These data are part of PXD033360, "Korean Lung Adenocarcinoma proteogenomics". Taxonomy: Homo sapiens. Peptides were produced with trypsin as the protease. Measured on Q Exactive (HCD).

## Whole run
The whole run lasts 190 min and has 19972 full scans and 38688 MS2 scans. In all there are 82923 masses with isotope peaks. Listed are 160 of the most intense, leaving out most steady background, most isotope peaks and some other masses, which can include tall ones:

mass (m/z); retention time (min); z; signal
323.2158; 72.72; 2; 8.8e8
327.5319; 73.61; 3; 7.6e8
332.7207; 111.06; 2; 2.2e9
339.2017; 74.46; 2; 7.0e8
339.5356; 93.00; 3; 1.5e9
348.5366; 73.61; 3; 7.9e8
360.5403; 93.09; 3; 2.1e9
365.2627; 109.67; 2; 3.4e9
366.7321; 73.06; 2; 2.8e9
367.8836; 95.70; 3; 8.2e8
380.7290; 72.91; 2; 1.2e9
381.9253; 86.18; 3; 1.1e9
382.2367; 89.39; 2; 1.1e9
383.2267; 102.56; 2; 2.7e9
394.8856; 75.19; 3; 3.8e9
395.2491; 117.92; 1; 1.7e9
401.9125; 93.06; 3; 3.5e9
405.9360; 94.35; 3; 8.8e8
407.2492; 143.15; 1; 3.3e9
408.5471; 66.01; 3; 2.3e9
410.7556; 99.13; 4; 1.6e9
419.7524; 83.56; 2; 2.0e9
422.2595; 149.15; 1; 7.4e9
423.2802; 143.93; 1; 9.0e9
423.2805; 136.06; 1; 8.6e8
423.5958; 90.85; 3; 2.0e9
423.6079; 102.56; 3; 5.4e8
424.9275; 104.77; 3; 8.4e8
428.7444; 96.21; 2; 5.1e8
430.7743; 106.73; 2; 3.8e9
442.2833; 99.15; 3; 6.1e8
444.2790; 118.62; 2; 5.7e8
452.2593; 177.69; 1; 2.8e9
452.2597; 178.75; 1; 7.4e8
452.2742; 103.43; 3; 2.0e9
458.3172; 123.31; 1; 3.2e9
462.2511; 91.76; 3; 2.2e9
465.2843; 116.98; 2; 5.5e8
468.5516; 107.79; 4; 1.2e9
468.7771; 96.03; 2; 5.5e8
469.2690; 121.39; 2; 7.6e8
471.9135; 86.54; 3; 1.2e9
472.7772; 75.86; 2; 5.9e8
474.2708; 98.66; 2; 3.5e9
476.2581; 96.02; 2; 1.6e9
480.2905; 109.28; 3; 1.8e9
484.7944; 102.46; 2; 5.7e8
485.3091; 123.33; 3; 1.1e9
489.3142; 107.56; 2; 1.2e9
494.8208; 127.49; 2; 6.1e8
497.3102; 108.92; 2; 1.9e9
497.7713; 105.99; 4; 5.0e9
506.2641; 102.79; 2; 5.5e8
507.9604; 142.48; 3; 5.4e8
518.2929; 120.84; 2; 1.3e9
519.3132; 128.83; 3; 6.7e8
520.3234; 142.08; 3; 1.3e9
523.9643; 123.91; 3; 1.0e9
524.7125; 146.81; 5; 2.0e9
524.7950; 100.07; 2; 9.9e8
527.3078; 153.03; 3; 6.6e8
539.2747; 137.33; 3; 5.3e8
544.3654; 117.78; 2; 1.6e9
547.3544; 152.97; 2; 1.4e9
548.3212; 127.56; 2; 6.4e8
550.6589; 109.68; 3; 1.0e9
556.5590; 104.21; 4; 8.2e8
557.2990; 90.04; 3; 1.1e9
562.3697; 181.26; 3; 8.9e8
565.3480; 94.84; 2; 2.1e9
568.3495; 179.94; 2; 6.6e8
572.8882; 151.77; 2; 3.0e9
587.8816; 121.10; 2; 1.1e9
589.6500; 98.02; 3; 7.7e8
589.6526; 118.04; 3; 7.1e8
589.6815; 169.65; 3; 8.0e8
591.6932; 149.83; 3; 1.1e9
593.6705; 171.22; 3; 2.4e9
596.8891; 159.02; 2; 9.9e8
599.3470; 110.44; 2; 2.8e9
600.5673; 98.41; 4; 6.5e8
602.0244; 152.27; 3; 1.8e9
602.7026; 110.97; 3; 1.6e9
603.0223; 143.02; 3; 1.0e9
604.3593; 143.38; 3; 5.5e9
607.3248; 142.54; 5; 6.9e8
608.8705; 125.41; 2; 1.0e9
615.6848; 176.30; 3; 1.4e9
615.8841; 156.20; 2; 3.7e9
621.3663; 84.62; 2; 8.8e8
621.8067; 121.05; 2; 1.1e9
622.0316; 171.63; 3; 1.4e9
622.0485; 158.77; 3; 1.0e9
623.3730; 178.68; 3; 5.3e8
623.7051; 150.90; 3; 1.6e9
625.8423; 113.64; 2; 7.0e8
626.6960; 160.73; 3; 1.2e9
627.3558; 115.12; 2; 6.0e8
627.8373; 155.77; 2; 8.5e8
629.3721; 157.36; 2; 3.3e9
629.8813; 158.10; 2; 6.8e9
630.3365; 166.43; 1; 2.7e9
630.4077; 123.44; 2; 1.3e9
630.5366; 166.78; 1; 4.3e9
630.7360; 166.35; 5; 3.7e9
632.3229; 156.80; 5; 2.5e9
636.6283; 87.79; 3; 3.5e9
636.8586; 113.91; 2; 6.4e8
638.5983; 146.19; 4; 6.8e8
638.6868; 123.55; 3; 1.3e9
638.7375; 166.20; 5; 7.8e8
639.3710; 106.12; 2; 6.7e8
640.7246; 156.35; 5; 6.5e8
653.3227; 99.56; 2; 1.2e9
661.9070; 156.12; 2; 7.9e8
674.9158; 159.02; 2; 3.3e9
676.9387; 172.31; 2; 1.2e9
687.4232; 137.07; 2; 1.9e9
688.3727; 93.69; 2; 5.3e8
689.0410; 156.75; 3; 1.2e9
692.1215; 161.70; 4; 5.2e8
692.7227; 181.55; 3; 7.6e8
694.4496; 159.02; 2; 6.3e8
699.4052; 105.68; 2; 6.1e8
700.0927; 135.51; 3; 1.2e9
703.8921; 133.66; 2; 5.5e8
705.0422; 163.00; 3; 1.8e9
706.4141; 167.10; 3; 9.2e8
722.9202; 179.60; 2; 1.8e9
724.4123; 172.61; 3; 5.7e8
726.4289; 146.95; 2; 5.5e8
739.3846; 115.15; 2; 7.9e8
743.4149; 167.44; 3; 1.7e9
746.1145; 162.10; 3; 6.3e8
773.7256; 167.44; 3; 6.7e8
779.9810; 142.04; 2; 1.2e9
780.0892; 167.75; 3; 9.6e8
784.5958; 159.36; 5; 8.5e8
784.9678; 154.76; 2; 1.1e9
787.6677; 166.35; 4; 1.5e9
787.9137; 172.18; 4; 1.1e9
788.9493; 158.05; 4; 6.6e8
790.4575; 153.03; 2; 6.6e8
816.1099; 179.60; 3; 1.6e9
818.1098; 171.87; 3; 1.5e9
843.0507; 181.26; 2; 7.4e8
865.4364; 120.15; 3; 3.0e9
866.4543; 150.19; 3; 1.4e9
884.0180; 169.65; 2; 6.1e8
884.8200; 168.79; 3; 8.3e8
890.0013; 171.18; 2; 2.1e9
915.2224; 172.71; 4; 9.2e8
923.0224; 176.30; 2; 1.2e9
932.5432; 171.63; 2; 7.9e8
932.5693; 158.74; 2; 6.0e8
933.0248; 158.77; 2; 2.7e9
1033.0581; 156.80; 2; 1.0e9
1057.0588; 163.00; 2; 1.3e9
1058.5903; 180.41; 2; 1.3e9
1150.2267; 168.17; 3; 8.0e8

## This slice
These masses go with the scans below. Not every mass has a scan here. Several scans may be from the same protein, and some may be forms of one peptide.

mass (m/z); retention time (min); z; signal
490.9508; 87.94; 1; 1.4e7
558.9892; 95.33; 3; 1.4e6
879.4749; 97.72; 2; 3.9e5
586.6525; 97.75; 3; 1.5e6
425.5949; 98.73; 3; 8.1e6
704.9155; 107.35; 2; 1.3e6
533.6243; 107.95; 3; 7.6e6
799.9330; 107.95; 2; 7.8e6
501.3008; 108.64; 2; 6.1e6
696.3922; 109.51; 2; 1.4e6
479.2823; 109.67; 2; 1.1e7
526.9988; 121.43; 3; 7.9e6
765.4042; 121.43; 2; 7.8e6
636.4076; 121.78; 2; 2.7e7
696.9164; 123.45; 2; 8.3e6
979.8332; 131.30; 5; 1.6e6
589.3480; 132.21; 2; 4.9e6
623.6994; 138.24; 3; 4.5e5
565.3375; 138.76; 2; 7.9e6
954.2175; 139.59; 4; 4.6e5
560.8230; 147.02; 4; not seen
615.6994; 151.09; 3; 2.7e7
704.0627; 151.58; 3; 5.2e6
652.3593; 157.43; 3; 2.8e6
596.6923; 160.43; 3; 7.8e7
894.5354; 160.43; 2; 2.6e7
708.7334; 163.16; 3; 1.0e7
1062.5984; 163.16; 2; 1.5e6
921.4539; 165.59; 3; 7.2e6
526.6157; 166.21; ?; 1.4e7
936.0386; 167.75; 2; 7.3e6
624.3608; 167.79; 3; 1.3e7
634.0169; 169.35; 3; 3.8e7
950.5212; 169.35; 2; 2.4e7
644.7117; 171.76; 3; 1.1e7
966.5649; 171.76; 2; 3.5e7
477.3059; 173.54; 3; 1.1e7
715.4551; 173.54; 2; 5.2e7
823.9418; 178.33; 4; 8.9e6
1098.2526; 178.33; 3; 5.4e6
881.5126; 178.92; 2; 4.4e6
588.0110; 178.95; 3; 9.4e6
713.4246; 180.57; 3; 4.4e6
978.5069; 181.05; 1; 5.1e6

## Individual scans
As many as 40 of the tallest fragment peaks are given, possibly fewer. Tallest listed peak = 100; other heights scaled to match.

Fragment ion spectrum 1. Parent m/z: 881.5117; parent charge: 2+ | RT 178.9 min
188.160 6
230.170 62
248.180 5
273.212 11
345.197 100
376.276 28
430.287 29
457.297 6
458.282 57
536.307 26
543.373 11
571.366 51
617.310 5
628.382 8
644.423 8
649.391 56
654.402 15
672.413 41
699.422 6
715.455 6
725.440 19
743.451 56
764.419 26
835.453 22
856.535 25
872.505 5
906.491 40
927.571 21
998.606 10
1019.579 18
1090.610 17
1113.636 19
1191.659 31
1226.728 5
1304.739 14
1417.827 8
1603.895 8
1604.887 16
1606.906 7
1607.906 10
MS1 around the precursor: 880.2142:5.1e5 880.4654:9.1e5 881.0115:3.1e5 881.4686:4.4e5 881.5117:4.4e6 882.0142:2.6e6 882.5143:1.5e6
Interpreted peaks:
345.197  b1
230.170  cleaved tag
458.282  b2
743.451  b5
649.391  y3
571.366  b3
672.413  b4
906.491  y6
1191.659  y9
430.287  a2
376.276  y1
536.307  y2
764.419  y4
856.535  b6
835.453  y5
927.571  b7
1113.636  b9
725.440  b5-H2O
1019.579  y7
1090.610  y8
654.402  b4-H2O
1304.739  y10
543.373  a3
998.606  b8
1417.827  y11
644.423  a4
715.455  a5
872.505  precursor-H2O^2+
1226.728  b10
Possible sequences:
- [+229.1629]-DILTAIAADLC[+57.0215]K[+229.1629] 99%
From: Aldehyde dehydrogenase family 3 member A2 (ALDH3A2, P51648)

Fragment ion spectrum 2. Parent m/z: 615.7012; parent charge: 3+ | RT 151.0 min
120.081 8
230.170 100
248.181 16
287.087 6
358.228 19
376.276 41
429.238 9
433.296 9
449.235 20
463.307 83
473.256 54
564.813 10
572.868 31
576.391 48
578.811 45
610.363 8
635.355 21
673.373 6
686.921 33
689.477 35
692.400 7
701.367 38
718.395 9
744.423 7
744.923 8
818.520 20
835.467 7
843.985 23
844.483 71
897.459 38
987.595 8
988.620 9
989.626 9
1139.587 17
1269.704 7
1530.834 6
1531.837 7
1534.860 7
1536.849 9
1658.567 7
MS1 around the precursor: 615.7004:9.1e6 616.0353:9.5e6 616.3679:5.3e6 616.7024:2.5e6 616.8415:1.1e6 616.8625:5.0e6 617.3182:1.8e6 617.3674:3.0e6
Interpreted peaks:
230.170  cleaved tag
463.307  y2
473.256  b2
576.391  y3
578.811  b8^2+
376.276  y1
897.459  b6-NH3
701.367  b4
689.477  y4
686.921  y10^2+
572.868  y8^2+
635.355  b9^2+
818.520  y5
449.235  b6-NH3^2+
358.228  b1
1139.587  b8-NH3
429.238  b5^2+
989.626  y7 isotope
988.620  y7
1269.704  b9
673.373  a4
Possible sequences:
- [+229.1629]-QDLDRGLELISK[+229.1629] 99%
From: Mitochondrial import receptor subunit TOM70 (TOMM70, O94826)

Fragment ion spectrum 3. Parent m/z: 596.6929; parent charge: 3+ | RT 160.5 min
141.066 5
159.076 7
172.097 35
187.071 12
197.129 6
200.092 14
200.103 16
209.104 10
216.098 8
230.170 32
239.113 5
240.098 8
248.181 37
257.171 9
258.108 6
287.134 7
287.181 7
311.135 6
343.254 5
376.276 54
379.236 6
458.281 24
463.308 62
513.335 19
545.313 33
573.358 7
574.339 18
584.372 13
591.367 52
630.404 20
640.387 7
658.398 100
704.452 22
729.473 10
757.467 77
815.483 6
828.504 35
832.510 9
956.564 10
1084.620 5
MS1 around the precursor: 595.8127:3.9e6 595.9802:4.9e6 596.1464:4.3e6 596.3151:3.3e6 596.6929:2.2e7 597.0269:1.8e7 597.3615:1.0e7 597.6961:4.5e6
Interpreted peaks:
658.398  b4
757.467  b5
463.308  y2
376.276  y1
591.367  y3
828.504  b6
545.313  b3
230.170  cleaved tag
458.281  b2
704.452  y4
630.404  a4
574.339  y3-NH3
200.103  internal AQ
956.564  b7
729.473  a5
832.510  y5
216.098  internal QS
573.358  y3-H2O
640.387  b4-H2O
287.181  y3-H2O^2+
815.483  y5-NH3
1084.620  b8
343.254  b1
Possible sequences:
- [+229.1629]-LDSLVAQQLQSK[+229.1629] 99%
From: IgGFc-binding protein (FCGBP, Q9Y6R7)

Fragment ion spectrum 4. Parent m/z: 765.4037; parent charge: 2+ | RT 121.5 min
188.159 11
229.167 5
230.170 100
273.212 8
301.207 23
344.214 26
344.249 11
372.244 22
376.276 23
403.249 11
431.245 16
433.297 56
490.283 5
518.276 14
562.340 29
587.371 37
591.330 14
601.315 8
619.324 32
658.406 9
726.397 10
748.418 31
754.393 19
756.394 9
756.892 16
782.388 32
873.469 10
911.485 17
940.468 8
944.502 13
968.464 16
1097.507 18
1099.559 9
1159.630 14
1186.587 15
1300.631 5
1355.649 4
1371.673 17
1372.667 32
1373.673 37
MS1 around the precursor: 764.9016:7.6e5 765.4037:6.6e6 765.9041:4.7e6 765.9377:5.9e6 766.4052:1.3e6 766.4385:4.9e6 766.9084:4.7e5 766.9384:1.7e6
Interpreted peaks:
230.170  cleaved tag
433.297  y2
619.324  b4
782.388  b5
748.418  y4
562.340  y3
344.214  b1
376.276  y1
754.393  a5
1097.507  b7
911.485  y5
756.892  precursor-NH3^2+
968.464  b6
431.245  b2
1186.587  y8
518.276  b3
591.330  a4
403.249  a2
1099.559  y7
756.394  precursor-H2O^2+
940.468  a6
601.315  b4-H2O
490.283  a3
Possible sequences:
- [+229.1629]-NSSTYWEGK[+229.1629] 99%
From: Threonine--tRNA ligase 1, cytoplasmic (TARS1, P26639)

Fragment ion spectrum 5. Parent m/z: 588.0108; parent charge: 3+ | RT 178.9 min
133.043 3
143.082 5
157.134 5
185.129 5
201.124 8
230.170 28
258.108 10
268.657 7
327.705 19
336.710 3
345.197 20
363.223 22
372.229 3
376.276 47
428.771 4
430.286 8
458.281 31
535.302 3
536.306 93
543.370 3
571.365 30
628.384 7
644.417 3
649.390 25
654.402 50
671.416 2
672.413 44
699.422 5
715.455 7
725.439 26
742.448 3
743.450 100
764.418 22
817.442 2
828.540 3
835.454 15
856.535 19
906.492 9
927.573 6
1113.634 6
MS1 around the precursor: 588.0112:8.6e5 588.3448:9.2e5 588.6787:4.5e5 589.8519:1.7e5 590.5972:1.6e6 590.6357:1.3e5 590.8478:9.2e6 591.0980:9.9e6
Same neutral mass as scan 1, in a different charge state and at about the same time. Recurring here: scan 1's b7, b9, y1, y2, y3, y4, y5 and y6.
Interpreted peaks:
743.450  b5
536.306  y2
654.402  b4-H2O
376.276  y1
672.413  b4
458.281  b2
571.365  b3
230.170  cleaved tag
725.439  b5-H2O
649.390  y3
764.418  y4
345.197  b1
856.535  b6
835.454  y5
258.108  internal AAD
906.492  y6
430.286  a2
715.455  a5
268.657  y2^2+
1113.634  b9
927.573  b7
143.082  internal AA
185.129  internal AI
157.134  internal AI-CO
133.043  imm(C(cam))
828.540  a6
543.370  a3
644.417  a4
817.442  y5-H2O
Possible sequences:
- [+229.1629]-DILTAIAADLC[+57.0215]K[+229.1629] 99%
From: Aldehyde dehydrogenase family 3 member A2 (ALDH3A2, P51648)

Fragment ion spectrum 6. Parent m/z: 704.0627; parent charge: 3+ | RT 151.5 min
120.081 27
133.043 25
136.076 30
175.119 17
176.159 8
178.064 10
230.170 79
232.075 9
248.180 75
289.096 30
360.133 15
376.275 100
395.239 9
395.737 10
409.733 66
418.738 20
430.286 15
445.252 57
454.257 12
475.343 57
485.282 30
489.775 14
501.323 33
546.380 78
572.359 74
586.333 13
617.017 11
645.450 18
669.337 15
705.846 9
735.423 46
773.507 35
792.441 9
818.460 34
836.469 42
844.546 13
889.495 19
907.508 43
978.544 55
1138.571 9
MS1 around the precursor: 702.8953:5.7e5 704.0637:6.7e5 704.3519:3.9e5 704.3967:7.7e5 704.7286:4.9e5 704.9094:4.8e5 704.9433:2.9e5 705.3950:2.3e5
Interpreted peaks:
376.275  y1
230.170  cleaved tag
546.380  y3
572.359  b4
475.343  y2
978.544  b8
735.423  b5
907.508  b7
836.469  b6
773.507  y6
818.460  b6-H2O
501.323  b3
136.076  imm(Y)
289.096  internal C[+57.0215]Q
133.043  imm(C(cam))
889.495  b7-H2O
645.450  y4
430.286  b2
360.133  internal AC[+57.0215]Q
844.546  y7
232.075  internal AC[+57.0215]
1138.571  b9
Possible sequences:
- [+229.1629]-SLAAYTAAC[+57.0215]QAAGVAVK[+229.1629] 99%
From: IgGFc-binding protein (FCGBP, Q9Y6R7)

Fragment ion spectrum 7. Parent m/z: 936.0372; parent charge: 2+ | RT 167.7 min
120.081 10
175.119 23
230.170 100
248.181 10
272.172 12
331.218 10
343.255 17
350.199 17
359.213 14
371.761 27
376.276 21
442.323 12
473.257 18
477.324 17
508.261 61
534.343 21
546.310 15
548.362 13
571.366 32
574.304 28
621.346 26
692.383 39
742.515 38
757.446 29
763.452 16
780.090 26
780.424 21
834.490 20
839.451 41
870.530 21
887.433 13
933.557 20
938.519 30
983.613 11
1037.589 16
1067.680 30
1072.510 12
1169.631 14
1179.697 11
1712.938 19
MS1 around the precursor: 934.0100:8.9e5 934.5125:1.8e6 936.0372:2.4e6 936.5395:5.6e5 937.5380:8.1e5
Interpreted peaks:
230.170  cleaved tag
508.261  b2
839.451  b5
692.383  b4
938.519  b6
621.346  b3
376.276  y1
933.557  y7
834.490  y6
477.324  y2
763.452  y5
1037.589  b7
548.362  y3
1179.697  y9
120.081  imm(F)
Possible sequences:
- [+229.1629]-YDLAFVVASQATK[+229.1629] 99%
From: IgGFc-binding protein (FCGBP, Q9Y6R7)

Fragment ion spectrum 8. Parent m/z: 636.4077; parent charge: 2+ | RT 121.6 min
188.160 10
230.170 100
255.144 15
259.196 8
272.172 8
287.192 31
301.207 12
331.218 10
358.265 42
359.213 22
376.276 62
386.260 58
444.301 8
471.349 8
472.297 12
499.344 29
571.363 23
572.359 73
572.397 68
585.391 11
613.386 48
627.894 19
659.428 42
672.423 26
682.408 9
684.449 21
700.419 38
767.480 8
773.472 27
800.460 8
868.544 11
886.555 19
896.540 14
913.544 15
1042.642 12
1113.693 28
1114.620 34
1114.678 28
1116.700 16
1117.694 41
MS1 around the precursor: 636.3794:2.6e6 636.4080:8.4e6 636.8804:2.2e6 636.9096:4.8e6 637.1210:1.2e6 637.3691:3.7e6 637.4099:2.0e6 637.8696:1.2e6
Interpreted peaks:
230.170  cleaved tag
572.397  y3
376.276  y1
386.260  b2
613.386  b4
358.265  a2
659.428  y4
700.419  b5
287.192  b1
499.344  b3
773.472  y5
672.423  a5
886.555  y6
627.894  precursor-NH3^2+
896.540  b7
868.544  y6-H2O
585.391  a4
682.408  b5-H2O
259.196  a1
471.349  a3
Possible sequences:
- [+229.1629]-GVLNSPVK[+229.1629] 99%
From: Protein transport protein Sec24C (SEC24C, P53992)

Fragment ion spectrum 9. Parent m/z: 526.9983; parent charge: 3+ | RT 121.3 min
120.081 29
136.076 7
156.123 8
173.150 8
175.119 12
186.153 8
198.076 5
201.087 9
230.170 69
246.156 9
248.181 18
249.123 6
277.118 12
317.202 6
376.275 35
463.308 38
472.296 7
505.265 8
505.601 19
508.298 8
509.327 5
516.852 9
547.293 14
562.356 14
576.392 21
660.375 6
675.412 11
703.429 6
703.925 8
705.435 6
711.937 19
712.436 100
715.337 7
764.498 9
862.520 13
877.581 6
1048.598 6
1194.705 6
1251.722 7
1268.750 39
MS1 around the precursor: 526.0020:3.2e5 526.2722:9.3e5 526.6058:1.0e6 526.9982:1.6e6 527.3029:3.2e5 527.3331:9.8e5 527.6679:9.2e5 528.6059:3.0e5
Interpreted peaks:
230.170  cleaved tag
376.275  y1
562.356  y2
547.293  b3
516.852  y4^2+
660.375  b4
317.202  b1
Possible sequences:
- [+229.1629]-STEIK[+229.1629]WK[+229.1629] 90%
From: Protein SET (SET, Q01105)

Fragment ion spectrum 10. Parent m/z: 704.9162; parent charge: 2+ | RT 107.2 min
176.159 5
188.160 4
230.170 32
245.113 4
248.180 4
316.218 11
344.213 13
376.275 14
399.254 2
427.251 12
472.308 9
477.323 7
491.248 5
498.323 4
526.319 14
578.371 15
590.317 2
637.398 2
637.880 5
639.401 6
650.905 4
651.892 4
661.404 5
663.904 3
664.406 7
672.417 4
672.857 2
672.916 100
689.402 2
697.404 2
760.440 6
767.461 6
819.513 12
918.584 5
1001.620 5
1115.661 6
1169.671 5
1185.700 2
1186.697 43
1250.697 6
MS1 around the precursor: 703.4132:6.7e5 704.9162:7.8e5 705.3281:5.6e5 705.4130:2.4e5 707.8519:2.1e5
Interpreted peaks:
672.916  precursor-CH4SO^2+
230.170  cleaved tag
578.371  y3
526.319  b3-CH4SO
376.275  y1
344.213  b1
819.513  y5
427.251  b2-CH4SO
316.218  a1
477.323  y2
639.401  b4-CH4SO
767.461  b5-CH4SO
1001.620  y7-CH4SO
491.248  b2
918.584  y6
590.317  b3
689.402  y4-NH3
Possible sequences:
- [+229.1629]-NM[+15.9949]VLQTTK[+229.1629] 99%
From: IgGFc-binding protein (FCGBP, Q9Y6R7)

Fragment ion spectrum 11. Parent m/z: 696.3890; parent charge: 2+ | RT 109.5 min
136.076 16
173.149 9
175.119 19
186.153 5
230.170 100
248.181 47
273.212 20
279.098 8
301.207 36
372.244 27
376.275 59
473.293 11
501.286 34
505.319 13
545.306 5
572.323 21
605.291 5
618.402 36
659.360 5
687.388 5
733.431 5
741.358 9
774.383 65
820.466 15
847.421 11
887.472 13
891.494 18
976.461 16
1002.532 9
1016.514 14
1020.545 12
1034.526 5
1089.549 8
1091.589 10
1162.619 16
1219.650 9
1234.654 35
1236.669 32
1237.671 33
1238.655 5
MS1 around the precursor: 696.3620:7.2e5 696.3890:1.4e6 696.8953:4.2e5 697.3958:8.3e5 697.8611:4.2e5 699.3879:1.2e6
Interpreted peaks:
230.170  cleaved tag
774.383  b6
376.275  y1
301.207  b1
618.402  y3
501.286  b3
372.244  b2
572.323  b4
273.212  a1
891.494  y6
820.466  y5
1016.514  b8
505.319  y2
887.472  b7
1020.545  y7
473.293  a3
1091.589  y8
1002.532  y7-H2O
733.431  y4
687.388  precursor-H2O^2+
659.360  b5
Possible sequences:
- [+229.1629]-AAQ[+0.9840]ASDLEK[+229.1629] 99%
From: Transaldolase (TALDO1, P37837)

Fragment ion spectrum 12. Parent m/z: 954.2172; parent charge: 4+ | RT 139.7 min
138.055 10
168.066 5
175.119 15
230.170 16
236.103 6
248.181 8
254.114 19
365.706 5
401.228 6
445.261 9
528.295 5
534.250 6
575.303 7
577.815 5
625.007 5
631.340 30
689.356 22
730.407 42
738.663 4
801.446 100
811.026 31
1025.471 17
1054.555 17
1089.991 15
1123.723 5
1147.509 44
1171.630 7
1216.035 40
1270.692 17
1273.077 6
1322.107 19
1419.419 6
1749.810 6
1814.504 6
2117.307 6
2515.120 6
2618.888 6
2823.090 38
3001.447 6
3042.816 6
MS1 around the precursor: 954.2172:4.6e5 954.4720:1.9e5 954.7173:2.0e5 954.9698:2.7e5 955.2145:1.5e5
Interpreted peaks:
801.446  b5
1147.509  y17^2+
730.407  b4
1216.035  y18^2+
811.026  y18^3+
631.340  b3
689.356  y9^2+
1322.107  y20^2+
1270.692  b10
1025.471  y15^2+
1054.555  b8-H2O
230.170  cleaved tag
175.119  y1
1089.991  y16^2+
445.261  b2
575.303  y7^2+
1171.630  b9
534.250  y4
Possible sequences:
- [+229.1629]-SQWVAPSSVVLHDEGQNEEDVEK[+229.1629]EEETER 99%
From: Exosome complex exonuclease RRP44 (DIS3, Q9Y2L1)

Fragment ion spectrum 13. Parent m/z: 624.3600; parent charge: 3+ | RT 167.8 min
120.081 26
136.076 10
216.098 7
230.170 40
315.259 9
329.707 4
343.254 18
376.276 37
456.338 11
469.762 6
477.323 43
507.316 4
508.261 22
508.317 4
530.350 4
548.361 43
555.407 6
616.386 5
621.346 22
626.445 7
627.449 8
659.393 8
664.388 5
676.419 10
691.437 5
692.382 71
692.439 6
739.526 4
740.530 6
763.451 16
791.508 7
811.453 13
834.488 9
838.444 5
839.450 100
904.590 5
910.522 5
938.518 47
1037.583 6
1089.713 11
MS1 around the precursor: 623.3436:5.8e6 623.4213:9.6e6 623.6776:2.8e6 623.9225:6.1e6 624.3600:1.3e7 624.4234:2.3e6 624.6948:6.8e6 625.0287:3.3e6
Same neutral mass as scan 7, at another charge and at about the same time. The peaks in common include that scan's b5, b6, b7, y1, y2, y3, y5 and y6.
Interpreted peaks:
839.450  b5
692.382  b4
938.518  b6
548.361  y3
477.323  y2
230.170  cleaved tag
376.276  y1
120.081  imm(F)
621.346  b3
508.261  b2
763.451  y5
811.453  a5
136.076  imm(Y)
676.419  y4
834.488  y6
659.393  y4-NH3
216.098  internal SQ
1037.583  b7
664.388  a4
910.522  a6
329.707  y4-H2O^2+
530.350  y3-H2O
Possible sequences:
- [+229.1629]-YDLAFVVASQATK[+229.1629] 99%
From: IgGFc-binding protein (FCGBP, Q9Y6R7)
Probably mixed in: [+229.1629]-ILVAIMK[+229.1629] (2+, m/z 623.42): b2 456.338, y2 507.316, b3 555.407, b4 626.445, y4 691.437, b5 739.526

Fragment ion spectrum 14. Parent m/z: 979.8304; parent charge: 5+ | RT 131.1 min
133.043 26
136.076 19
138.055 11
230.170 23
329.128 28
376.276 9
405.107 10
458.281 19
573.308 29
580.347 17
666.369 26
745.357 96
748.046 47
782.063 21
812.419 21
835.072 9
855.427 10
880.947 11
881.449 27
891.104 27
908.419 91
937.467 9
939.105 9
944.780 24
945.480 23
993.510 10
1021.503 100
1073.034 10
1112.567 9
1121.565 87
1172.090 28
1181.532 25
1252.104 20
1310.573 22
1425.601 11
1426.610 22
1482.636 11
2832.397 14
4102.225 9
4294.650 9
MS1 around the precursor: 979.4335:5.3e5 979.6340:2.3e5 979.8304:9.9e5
Interpreted peaks:
1021.503  b7
745.357  b5
908.419  b6
573.308  b3
329.128  internal C[+57.0215]PA
133.043  imm(C(cam))
1181.532  b8
230.170  cleaved tag
1310.573  b9
1426.610  b10 isotope
458.281  b2
136.076  imm(Y)
1482.636  b11
1425.601  b10
993.510  a7
405.107  internal C[+57.0215]ED
937.467  y6-NH3
376.276  y1
Possible sequences:
- [+229.1629]-LDDGDYLC[+57.0215]EDGC[+57.0215]QNNC[+57.0215]PAC[+57.0215]TPGQAQHYEGDRLC[+57.0215]GM[+15.9949]LTK[+229.1629] via the M+2 peak 70%
- [+229.1629]-LDDGDYLC[+57.0215]EDGC[+57.0215]QNNC[+57.0215]PAC[+57.0215]TP[+15.9949]GQAQHYEGDRLC[+57.0215]GMLTK[+229.1629] via the M+2 peak 10%
From: IgGFc-binding protein (FCGBP, Q9Y6R7), if the peptide is right

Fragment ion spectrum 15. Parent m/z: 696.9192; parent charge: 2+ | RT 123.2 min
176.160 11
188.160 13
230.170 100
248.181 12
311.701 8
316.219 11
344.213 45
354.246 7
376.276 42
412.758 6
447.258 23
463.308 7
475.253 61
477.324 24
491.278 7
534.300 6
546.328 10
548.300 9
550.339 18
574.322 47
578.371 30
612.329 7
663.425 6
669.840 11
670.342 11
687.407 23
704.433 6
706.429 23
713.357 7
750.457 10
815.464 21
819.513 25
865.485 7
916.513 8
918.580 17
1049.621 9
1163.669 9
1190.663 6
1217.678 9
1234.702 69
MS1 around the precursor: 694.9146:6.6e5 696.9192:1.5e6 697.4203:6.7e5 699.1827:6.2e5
Against scan 10, this peptide measures about 15.99 Da lighter. Shared peaks include scan 10's b1, y1, y2, y3, y5 and y6. Moved by the same mass: scan 10's b2 to 475.253, b3 to 574.322.
Interpreted peaks:
230.170  cleaved tag
475.253  b2
574.322  b3
344.213  b1
376.276  y1
578.371  y3
819.513  y5
477.324  y2
706.429  y4
447.258  a2
687.407  b4
815.464  b5
918.580  y6
316.219  a1
546.328  a3
1049.621  y7
916.513  b6
Possible sequences:
- [+229.1629]-NMVLQTTK[+229.1629] 99%
From: IgGFc-binding protein (FCGBP, Q9Y6R7)

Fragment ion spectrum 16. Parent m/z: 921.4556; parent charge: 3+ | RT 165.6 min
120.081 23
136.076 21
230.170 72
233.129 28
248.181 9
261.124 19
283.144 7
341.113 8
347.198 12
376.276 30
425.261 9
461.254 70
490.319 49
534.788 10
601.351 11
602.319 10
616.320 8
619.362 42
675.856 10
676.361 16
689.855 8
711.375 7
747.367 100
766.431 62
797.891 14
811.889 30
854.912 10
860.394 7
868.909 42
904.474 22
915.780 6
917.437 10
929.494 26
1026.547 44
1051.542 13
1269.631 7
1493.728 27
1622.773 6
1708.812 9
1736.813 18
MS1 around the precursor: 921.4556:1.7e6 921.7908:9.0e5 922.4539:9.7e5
Interpreted peaks:
747.367  b10^2+
230.170  cleaved tag
461.254  b6^2+
766.431  y4
490.319  y2
1026.547  y6
619.362  y3
868.909  b12^2+
376.276  y1
811.889  b11^2+
233.129  internal PY-CO
1493.728  b10
929.494  y5
120.081  imm(F)
904.474  b6-NH3
136.076  imm(Y)
261.124  internal PY
1736.813  b12
676.361  b4-NH3
1051.542  b7-NH3
347.198  b4^2+
601.351  y3-H2O
534.788  b7^2+
917.437  b13^2+
1708.812  a12
689.855  b9^2+
616.320  b8^2+
1269.631  y8
860.394  b12-NH3^2+
1622.773  b11
915.780  precursor-NH3^3+
Possible sequences:
- [+229.1629]-SGYRIDFYFDENPYFENK[+229.1629] 99%
From: Protein SET (SET, Q01105) (or a close relative)

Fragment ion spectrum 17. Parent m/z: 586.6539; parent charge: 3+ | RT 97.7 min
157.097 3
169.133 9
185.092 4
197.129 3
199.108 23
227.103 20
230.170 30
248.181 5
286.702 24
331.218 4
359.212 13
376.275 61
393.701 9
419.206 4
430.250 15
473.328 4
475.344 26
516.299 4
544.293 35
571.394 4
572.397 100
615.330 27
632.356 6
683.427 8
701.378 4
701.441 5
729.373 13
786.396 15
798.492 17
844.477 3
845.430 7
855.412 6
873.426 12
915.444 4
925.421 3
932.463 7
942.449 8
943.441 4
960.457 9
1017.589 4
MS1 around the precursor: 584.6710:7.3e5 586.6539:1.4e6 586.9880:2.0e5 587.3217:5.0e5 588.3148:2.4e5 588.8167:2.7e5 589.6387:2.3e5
Interpreted peaks:
572.397  y3
376.275  y1
544.293  b3
230.170  cleaved tag
615.330  b4
475.344  y2
286.702  y3^2+
199.108  internal PE-CO
227.103  internal PE
798.492  y5
786.396  b6
430.250  b2
359.212  b1
729.373  b5
873.426  b7
169.133  internal PV-CO
960.457  b8
942.449  b8-H2O
683.427  y4-H2O
845.430  a7
932.463  a8
855.412  b7-H2O
701.441  y4
331.218  a1
701.378  a5
943.441  b8-NH3
516.299  a3
185.092  internal SP
157.097  internal SP-CO
197.129  internal PV
Possible sequences:
- [+229.1629]-EANANGSSPEPVK[+229.1629] 99%
From: MAP7 domain-containing protein 1 (MAP7D1, Q3KQU3)

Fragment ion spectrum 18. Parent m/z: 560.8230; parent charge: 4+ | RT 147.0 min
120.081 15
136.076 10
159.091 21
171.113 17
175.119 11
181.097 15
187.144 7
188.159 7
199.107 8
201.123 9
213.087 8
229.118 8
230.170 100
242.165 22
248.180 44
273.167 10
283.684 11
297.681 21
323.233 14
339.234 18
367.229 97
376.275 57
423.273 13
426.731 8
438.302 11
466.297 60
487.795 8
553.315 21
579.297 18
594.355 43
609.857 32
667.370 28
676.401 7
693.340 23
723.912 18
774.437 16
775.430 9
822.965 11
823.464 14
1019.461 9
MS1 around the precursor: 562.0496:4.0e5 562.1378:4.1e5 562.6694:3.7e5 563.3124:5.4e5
Interpreted peaks:
230.170  cleaved tag
367.229  b1
466.297  b2
376.275  y1
594.355  b3
609.857  y8^2+
667.370  y9^2+
297.681  b3^2+
553.315  y7^2+
339.234  a1
723.912  y10^2+
171.113  internal PT-CO
774.437  y11^2+
181.097  internal PT-H2O
823.464  y12^2+ isotope
323.233  y3^2+
423.273  y5^2+
438.302  a2
822.965  y12^2+
775.430  b5-NH3
201.123  internal LD-CO
487.795  y6^2+
229.118  internal LD
199.107  internal PT
Possible sequences:
- [+229.1629]-HVQPTLDLMEAELRK[+229.1629] via the M+2 peak 99%
From: Chondroitin sulfate proteoglycan 4 (CSPG4, Q6UVK1)

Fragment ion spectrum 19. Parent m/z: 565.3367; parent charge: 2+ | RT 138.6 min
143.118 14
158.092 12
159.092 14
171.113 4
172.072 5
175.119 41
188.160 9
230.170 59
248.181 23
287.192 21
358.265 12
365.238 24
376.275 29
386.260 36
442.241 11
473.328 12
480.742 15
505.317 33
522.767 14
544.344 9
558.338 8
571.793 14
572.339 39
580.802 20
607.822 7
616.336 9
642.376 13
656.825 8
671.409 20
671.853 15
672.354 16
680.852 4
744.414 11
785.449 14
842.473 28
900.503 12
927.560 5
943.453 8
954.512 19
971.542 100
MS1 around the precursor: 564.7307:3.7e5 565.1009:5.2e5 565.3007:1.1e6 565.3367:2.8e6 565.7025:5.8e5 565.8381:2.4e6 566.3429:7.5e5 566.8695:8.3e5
Interpreted peaks:
230.170  cleaved tag
175.119  y1
572.339  b3
386.260  b2
842.473  b6
287.192  b1
671.409  b4
159.092  imm(W)
785.449  b5
158.092  y1-NH3
358.265  a2
442.241  y4-NH3
744.414  y6
544.344  a3
558.338  y5
Possible sequences:
- [+229.1629]-GVWVNGLR 99%
From: IgGFc-binding protein (FCGBP, Q9Y6R7)

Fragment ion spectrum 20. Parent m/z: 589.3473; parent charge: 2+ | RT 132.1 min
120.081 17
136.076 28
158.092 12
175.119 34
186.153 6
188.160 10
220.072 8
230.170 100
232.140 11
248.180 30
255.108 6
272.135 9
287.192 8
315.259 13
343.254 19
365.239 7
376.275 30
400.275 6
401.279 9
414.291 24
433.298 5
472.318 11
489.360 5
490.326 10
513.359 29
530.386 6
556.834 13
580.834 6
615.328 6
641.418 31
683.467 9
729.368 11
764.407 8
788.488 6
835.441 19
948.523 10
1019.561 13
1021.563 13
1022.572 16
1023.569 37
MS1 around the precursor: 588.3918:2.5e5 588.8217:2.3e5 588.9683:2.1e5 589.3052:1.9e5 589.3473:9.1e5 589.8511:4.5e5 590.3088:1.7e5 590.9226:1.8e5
Interpreted peaks:
230.170  cleaved tag
175.119  y1
641.418  b4
513.359  b3
414.291  b2
835.441  y7
343.254  b1
120.081  imm(F)
315.259  a1
158.092  y1-NH3
272.135  y2-NH3
764.407  y6
580.834  precursor-NH3^2+
788.488  b5
Possible sequences:
- [+229.1629]-LAVQFTNR 99%
From: FAST kinase domain-containing protein 5, mitochondrial (FASTKD5, Q7L8L6)

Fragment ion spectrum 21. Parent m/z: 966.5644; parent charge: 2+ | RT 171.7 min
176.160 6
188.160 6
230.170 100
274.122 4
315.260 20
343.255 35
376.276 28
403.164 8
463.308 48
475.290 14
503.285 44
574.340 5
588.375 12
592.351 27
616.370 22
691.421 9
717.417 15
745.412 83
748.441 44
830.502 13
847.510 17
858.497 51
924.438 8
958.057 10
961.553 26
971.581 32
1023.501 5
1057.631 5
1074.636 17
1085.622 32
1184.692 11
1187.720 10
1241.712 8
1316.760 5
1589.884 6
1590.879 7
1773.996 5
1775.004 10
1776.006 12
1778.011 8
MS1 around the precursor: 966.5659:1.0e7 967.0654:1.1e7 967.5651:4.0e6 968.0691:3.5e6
Interpreted peaks:
230.170  cleaved tag
745.412  b4
858.497  b5
463.308  y2
748.441  y5
503.285  b2
343.255  b1
971.581  b6
1085.622  b7
376.276  y1
592.351  y3
961.553  y7
616.370  b3
315.260  a1
847.510  y6
1074.636  y8
717.417  a4
475.290  a2
830.502  a5
588.375  a3
1184.692  b8
958.057  precursor-NH3^2+
1187.720  y9
691.421  y4
403.164  internal C[+57.0215]LE
1241.712  b9
1590.879  y12 isotope
1589.884  y12
1316.760  y10
1057.631  a7
574.340  y3-H2O
274.122  internal C[+57.0215]L
Possible sequences:
- [+229.1629]-LC[+57.0215]LELLNVGVESK[+229.1629] 99%
From: Eukaryotic translation initiation factor 4 gamma 2 (EIF4G2, P78344)

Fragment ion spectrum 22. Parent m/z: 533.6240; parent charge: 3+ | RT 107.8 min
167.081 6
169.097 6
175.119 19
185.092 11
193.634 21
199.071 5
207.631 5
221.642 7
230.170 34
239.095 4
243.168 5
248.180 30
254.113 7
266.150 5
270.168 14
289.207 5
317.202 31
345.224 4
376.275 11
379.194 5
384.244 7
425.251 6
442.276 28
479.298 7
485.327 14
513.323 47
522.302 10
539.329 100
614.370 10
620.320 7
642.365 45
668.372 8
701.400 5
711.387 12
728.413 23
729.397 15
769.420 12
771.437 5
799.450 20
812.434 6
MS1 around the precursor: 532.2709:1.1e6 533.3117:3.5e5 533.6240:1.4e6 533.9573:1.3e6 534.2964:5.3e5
Interpreted peaks:
539.329  y5
513.323  b3
642.365  b4
230.170  cleaved tag
317.202  b1
442.276  y4
175.119  y1
729.397  b5
485.327  a3
270.168  y5^2+
711.387  b5-H2O
769.420  y7
614.370  a4
522.302  y5-NH3
668.372  y6
221.642  y4^2+
812.434  b6-H2O
169.097  internal PA
425.251  y4-NH3
266.150  internal PPA
289.207  a1
701.400  a5
345.224  y3
Possible sequences:
- [+229.1629]-SPVESTTEPPAVR 99%
From: Protein transport protein Sec24C (SEC24C, P53992)

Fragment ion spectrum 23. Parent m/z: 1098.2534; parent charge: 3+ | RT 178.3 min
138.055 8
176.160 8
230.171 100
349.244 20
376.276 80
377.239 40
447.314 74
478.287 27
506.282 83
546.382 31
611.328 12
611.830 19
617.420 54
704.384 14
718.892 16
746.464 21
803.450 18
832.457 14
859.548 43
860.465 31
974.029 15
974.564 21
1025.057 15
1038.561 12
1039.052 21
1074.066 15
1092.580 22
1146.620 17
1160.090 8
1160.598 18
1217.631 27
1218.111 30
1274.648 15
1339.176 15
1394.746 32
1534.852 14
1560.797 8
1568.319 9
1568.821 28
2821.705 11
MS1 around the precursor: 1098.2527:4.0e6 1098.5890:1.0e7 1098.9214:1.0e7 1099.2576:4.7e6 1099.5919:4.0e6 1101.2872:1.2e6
Interpreted peaks:
230.171  cleaved tag
506.282  b2
376.276  y1
447.314  y2
617.420  y4
859.548  y6
377.239  b1
546.382  y3
860.465  b13^2+
478.287  a2
1092.580  precursor-NH3^3+
746.464  y5
974.564  y7
349.244  a1
803.450  b5
1160.598  b19^2+ isotope
1146.620  y9
974.029  b15^2+
1074.066  b17^2+
704.384  b4
1534.852  b11
611.328  b8^2+
1038.561  b16^2+
1160.090  b19^2+
Possible sequences:
- [+229.1629]-FEPTVFRDTLVQGLNEAGDDLEAVAK[+229.1629] 99%
From: eIF5-mimic protein 1 (BZW2, Q9Y6E2)

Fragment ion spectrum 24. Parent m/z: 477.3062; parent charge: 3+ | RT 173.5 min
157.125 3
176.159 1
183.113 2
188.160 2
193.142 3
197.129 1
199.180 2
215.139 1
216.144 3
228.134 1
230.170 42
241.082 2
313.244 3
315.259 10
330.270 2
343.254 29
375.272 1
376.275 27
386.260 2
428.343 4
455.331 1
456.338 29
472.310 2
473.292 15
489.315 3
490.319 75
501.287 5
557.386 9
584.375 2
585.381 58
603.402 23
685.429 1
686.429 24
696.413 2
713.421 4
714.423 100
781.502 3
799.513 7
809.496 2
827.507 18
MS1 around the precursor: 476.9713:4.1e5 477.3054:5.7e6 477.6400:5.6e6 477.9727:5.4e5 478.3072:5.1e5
Interpreted peaks:
714.423  b4
490.319  y2
585.381  b3
230.170  cleaved tag
343.254  b1
456.338  b2
376.275  y1
686.429  a4
603.402  y3
827.507  b5
473.292  y2-NH3
315.259  a1
557.386  a3
799.513  a5
428.343  a2
696.413  b4-H2O
472.310  y2-H2O
809.496  b5-H2O
228.134  internal LN
Possible sequences:
- [+229.1629]-LLEELLNK[+229.1629] 99%
From: Exocyst complex component 2 (EXOC2, Q96KP1)

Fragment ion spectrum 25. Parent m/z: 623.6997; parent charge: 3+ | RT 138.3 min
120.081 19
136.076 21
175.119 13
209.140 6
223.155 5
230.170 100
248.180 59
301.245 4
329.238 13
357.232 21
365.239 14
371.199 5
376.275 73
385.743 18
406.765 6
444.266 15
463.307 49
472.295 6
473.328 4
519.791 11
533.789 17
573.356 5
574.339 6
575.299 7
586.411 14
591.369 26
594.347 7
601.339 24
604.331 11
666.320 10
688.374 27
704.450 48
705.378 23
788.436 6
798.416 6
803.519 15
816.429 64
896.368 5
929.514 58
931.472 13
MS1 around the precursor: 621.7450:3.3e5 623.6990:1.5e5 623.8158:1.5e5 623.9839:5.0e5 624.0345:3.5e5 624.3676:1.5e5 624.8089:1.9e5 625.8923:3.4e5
Interpreted peaks:
230.170  cleaved tag
376.275  y1
816.429  b5
929.514  b6
463.307  y2
704.450  y4
688.374  b4
591.369  y3
601.339  b3
533.789  b7^2+
803.519  y5
798.416  b5-H2O
472.295  b2
574.339  y3-NH3
788.436  a5
223.155  y2-H2O^2+
573.356  y3-H2O
Possible sequences:
- [+229.1629]-ELESQLHVLQSK[+229.1629] 99%
From: TRAF3-interacting JNK-activating modulator (TRAF3IP3, Q9Y228)

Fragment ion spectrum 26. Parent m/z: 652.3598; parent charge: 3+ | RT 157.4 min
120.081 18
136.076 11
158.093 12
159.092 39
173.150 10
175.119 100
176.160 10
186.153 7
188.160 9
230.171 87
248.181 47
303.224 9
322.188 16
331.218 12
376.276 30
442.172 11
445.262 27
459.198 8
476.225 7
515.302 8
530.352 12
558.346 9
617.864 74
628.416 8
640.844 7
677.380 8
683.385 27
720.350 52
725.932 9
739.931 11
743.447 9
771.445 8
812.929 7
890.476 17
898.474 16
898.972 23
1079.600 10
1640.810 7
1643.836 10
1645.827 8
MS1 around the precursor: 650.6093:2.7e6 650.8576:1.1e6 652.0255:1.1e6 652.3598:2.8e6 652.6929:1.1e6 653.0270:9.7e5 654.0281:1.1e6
Interpreted peaks:
175.119  y1
230.171  cleaved tag
617.864  b7^2+
720.350  y5
159.092  imm(W)
445.262  b2
683.385  b8^2+
120.081  imm(F)
890.476  b11^2+
158.093  y1-NH3
331.218  b1
530.352  a3
739.931  b9^2+
303.224  a1
558.346  b3
459.198  y3-NH3
677.380  internal GK[+229.1629]FD
476.225  y3
Possible sequences:
- [+229.1629]-TNIGK[+229.1629]FDMIWDR via the M+1 peak 99%
From: Thiopurine S-methyltransferase (TPMT, P51580)

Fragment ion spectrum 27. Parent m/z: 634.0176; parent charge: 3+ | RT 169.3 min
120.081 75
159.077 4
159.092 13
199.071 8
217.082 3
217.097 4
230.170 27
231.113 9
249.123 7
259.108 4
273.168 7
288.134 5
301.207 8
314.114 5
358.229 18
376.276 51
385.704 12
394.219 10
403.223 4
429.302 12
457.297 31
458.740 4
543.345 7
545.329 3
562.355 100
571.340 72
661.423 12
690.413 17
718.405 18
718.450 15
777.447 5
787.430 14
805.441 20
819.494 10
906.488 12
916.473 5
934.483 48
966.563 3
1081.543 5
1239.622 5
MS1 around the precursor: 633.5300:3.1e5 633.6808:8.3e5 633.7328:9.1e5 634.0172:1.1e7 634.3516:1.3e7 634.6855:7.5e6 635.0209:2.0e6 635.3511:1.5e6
Interpreted peaks:
562.355  y2
120.081  imm(F)
571.340  b4
376.276  y1
934.483  b7
457.297  b3
230.170  cleaved tag
805.441  b6
358.229  b2
718.405  b5
690.413  a5
718.450  y4
787.430  b6-H2O
159.092  imm(W)
906.488  a7
661.423  y3
429.302  a3
819.494  y5
231.113  internal FT-H2O
301.207  b1
199.071  internal SE-H2O
543.345  a4
249.123  internal FT
273.168  y2-NH3^2+
777.447  a6
916.473  b7-H2O
1081.543  b8
1239.622  b10
159.077  internal TG
217.082  internal SE
545.329  y2-NH3
966.563  y6
Possible sequences:
- [+229.1629]-AGVNFSEFTGVWK[+229.1629] 99%
From: Isoform 2 of Programmed cell death protein 6 (PDCD6, O75340-2) (or a close relative)

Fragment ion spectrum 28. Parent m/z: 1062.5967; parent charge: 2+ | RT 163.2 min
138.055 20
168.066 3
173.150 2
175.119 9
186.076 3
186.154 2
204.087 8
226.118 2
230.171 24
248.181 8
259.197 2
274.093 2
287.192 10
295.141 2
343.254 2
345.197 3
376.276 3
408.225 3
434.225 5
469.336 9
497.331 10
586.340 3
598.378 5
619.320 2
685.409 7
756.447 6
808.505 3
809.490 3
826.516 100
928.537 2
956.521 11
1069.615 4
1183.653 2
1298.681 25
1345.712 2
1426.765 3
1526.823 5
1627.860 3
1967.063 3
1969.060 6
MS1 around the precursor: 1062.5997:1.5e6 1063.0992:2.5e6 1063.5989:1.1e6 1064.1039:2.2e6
Interpreted peaks:
826.516  y7
1298.681  b11
230.171  cleaved tag
956.521  b8
497.331  b3
287.192  b1
469.336  a3
175.119  y1
685.409  b5
756.447  b6
598.378  b4
1526.823  y14
1069.615  b9
808.505  y7-H2O
1627.860  y15
809.490  y7-NH3
226.118  internal PQ
928.537  a8
259.197  a1
1183.653  b10
Possible sequences:
- [+229.1629]-GPITSAAELNDPQSILLR 99%
From: Endoglin (ENG, P17813)

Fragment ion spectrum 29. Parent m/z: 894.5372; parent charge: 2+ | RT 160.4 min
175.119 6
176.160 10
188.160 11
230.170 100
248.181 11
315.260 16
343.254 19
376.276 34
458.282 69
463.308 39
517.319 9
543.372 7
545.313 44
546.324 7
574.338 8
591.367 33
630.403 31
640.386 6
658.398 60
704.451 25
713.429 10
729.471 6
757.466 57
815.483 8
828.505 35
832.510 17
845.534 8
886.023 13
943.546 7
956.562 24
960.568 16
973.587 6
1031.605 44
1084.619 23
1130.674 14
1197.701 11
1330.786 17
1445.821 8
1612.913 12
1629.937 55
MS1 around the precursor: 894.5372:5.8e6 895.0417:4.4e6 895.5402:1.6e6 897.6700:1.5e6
The same neutral mass as scan 3, in a different charge state and at about the same time. Recurring here: that scan's b6, b7, b8, y1, y2, y3, y4 and y5.
Interpreted peaks:
230.170  cleaved tag
458.282  b2
658.398  b4
757.466  b5
1031.605  y7
545.313  b3
463.308  y2
828.505  b6
376.276  y1
591.367  y3
630.403  a4
704.451  y4
956.562  b7
1084.619  b8
343.254  b1
1330.786  y10
832.510  y5
960.568  y6
315.260  a1
1130.674  y8
886.023  precursor-NH3^2+
1197.701  b9
517.319  a3
1445.821  y11
815.483  y5-NH3
574.338  y3-NH3
943.546  y6-NH3
640.386  b4-H2O
729.471  a5
Possible sequences:
- [+229.1629]-LDSLVAQQLQSK[+229.1629] 99%
From: IgGFc-binding protein (FCGBP, Q9Y6R7)

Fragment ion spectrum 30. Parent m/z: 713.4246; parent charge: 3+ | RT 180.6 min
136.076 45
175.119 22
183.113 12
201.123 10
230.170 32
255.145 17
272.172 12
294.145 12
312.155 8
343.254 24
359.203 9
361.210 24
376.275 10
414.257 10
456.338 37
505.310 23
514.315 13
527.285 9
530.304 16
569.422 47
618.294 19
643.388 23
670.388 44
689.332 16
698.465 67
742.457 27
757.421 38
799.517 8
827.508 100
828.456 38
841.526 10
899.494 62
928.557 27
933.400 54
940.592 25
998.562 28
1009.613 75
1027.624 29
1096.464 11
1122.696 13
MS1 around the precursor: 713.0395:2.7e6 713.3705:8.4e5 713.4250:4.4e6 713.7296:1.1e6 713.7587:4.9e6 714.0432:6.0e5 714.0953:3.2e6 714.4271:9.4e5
Interpreted peaks:
827.508  b5
1009.613  b7-H2O
698.465  b4
899.494  y9
569.422  b3
670.388  y6
828.456  y8
757.421  y7
456.338  b2
230.170  cleaved tag
1027.624  b7
998.562  y10
940.592  b6
343.254  b1
175.119  y1
255.145  y2-NH3
1122.696  b8-H2O
272.172  y2
183.113  internal LS-H2O
201.123  internal LS
359.203  y3
799.517  a5
Possible sequences:
- [+229.1629]-IIIEELSLVAASPTLSPR 99%
From: Serine/threonine-protein kinase N2 (PKN2, Q16513)

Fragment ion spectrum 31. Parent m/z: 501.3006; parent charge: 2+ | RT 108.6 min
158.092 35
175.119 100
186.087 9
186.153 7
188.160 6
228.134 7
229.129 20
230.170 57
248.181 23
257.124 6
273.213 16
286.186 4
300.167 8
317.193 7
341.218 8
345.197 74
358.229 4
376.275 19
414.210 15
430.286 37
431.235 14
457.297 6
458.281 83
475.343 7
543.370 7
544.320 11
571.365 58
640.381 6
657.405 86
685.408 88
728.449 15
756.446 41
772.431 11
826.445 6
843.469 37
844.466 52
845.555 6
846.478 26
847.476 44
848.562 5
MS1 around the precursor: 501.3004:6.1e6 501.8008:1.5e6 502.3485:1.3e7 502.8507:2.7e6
Interpreted peaks:
175.119  y1
685.408  b4
657.405  y6
458.281  b2
345.197  b1
571.365  b3
230.170  cleaved tag
756.446  b5
430.286  a2
158.092  y1-NH3
229.129  y2-NH3
414.210  y4-NH3
728.449  a5
431.235  y4
544.320  y5
186.087  internal NA
300.167  y3-NH3
341.218  internal IIN
228.134  internal IN
317.193  y3
543.370  a3
257.124  internal NAA
640.381  y6-NH3
Possible sequences:
- [+229.1629]-DIINAAR 99%
From: Selenocysteine lyase (SCLY, Q96I15)

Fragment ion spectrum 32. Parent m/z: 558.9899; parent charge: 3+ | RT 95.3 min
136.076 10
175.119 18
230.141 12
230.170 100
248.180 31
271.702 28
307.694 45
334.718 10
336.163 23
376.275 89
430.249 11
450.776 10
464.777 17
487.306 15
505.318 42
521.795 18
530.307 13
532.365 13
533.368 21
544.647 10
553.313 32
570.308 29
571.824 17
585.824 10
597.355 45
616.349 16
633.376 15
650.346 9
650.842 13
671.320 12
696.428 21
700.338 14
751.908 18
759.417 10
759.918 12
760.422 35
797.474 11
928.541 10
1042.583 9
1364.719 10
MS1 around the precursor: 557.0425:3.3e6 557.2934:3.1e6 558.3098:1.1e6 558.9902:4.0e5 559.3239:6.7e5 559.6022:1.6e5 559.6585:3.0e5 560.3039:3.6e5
Interpreted peaks:
230.170  cleaved tag
376.275  y1
307.694  b3^2+
597.355  b3-NH3
505.318  y2
553.313  precursor-NH3^3+
696.428  b4-NH3
521.795  b7^2+
464.777  b6^2+
616.349  y3-NH3
633.376  y3
487.306  y2-H2O
650.842  b9^2+ isotope
797.474  b5-NH3
928.541  b6
585.824  b8^2+
650.346  b9^2+
1042.583  b7
Possible sequences:
- [+229.1629]-IRDVTNNQEK[+229.1629] 99%
From: Exosome complex exonuclease RRP44 (DIS3, Q9Y2L1)

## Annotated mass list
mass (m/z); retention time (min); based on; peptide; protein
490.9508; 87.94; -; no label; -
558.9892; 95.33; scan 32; [+229.1629]-IRDVTNNQEK[+229.1629]; DIS3
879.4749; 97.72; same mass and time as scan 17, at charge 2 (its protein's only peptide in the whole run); [+229.1629]-EANANGSSPEPVK[+229.1629]; MAP7D1 (rests on one peptide)
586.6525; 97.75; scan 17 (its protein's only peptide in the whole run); [+229.1629]-EANANGSSPEPVK[+229.1629]; MAP7D1 (rests on one peptide)
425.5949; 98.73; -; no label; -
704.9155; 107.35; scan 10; [+229.1629]-NM[+15.9949]VLQTTK[+229.1629]; FCGBP
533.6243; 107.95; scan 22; [+229.1629]-SPVESTTEPPAVR; SEC24C
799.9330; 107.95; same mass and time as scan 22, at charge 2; [+229.1629]-SPVESTTEPPAVR; SEC24C
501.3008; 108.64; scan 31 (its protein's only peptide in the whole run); [+229.1629]-DIINAAR; SCLY (rests on one peptide)
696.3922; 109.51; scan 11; [+229.1629]-AAQ[+0.9840]ASDLEK[+229.1629]; TALDO1
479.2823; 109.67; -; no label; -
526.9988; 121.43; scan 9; [+229.1629]-STEIK[+229.1629]WK[+229.1629]; SET
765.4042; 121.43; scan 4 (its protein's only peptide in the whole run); [+229.1629]-NSSTYWEGK[+229.1629]; TARS1 (rests on one peptide)
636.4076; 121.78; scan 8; [+229.1629]-GVLNSPVK[+229.1629]; SEC24C
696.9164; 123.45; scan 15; [+229.1629]-NMVLQTTK[+229.1629]; FCGBP
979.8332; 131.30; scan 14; [+229.1629]-LDDGDYLC[+57.0215]EDGC[+57.0215]QNNC[+57.0215]PAC[+57.0215]TPGQAQHYEGDRLC[+57.0215]GM[+15.9949]LTK[+229.1629] via the M+2 peak (uncertain); FCGBP, if the peptide is right
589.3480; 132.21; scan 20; [+229.1629]-LAVQFTNR; FASTKD5
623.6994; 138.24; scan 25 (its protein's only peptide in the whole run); [+229.1629]-ELESQLHVLQSK[+229.1629]; TRAF3IP3 (rests on one peptide)
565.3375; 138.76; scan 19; [+229.1629]-GVWVNGLR; FCGBP
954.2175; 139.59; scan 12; [+229.1629]-SQWVAPSSVVLHDEGQNEEDVEK[+229.1629]EEETER; DIS3
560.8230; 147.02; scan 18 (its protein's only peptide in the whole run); [+229.1629]-HVQPTLDLMEAELRK[+229.1629] via the M+2 peak; CSPG4 (rests on one peptide)
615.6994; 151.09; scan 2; [+229.1629]-QDLDRGLELISK[+229.1629]; TOMM70
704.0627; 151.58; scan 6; [+229.1629]-SLAAYTAAC[+57.0215]QAAGVAVK[+229.1629]; FCGBP
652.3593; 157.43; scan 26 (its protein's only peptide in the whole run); [+229.1629]-TNIGK[+229.1629]FDMIWDR via the M+1 peak; TPMT (rests on one peptide)
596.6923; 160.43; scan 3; [+229.1629]-LDSLVAQQLQSK[+229.1629]; FCGBP
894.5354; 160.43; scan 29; [+229.1629]-LDSLVAQQLQSK[+229.1629]; FCGBP
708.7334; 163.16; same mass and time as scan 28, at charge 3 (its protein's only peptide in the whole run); [+229.1629]-GPITSAAELNDPQSILLR; ENG (rests on one peptide)
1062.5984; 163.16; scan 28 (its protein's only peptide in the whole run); [+229.1629]-GPITSAAELNDPQSILLR; ENG (rests on one peptide)
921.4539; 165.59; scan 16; [+229.1629]-SGYRIDFYFDENPYFENK[+229.1629]; SET (or a close relative)
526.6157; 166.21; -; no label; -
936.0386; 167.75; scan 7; [+229.1629]-YDLAFVVASQATK[+229.1629]; FCGBP
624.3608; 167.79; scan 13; [+229.1629]-YDLAFVVASQATK[+229.1629]; FCGBP
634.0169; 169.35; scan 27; [+229.1629]-AGVNFSEFTGVWK[+229.1629]; PDCD6 (or a close relative)
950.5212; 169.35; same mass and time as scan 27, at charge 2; [+229.1629]-AGVNFSEFTGVWK[+229.1629]; PDCD6 (or a close relative)
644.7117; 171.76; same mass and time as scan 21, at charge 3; [+229.1629]-LC[+57.0215]LELLNVGVESK[+229.1629]; EIF4G2
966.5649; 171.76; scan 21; [+229.1629]-LC[+57.0215]LELLNVGVESK[+229.1629]; EIF4G2
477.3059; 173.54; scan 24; [+229.1629]-LLEELLNK[+229.1629]; EXOC2
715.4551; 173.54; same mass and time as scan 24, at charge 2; [+229.1629]-LLEELLNK[+229.1629]; EXOC2
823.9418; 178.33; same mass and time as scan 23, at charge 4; [+229.1629]-FEPTVFRDTLVQGLNEAGDDLEAVAK[+229.1629]; BZW2
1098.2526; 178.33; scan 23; [+229.1629]-FEPTVFRDTLVQGLNEAGDDLEAVAK[+229.1629]; BZW2
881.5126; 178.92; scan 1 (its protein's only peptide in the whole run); [+229.1629]-DILTAIAADLC[+57.0215]K[+229.1629]; ALDH3A2 (rests on one peptide)
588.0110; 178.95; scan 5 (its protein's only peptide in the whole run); [+229.1629]-DILTAIAADLC[+57.0215]K[+229.1629]; ALDH3A2 (rests on one peptide)
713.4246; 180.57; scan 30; [+229.1629]-IIIEELSLVAASPTLSPR; PKN2
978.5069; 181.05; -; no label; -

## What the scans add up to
- Scans 3, 6, 7, 10, 13, 15, 19 and 29: 5 peptides of IgGFc-binding protein (FCGBP, Q9Y6R7). These scans cover residues 263-275, 1051-1062, 4951-4958, 5093-5109 and 5310-5317 of its 5405 residues. Scan 14 may belong here too.
- Scans 8 and 22: 2 peptides of Protein transport protein Sec24C (SEC24C, P53992). These scans cover residues 858-865 and 957-969 of its 1094 residues.
- Scans 9 and 16: 2 peptides of Protein SET (SET, Q01105). These scans cover residues 133-150 and 168-174 of its 290 residues. 1 of the peptides could also come from a close relative.
- Scans 12 and 32: 2 peptides of Exosome complex exonuclease RRP44 (DIS3, Q9Y2L1). These scans cover residues 109-118 and 300-328 of its 958 residues.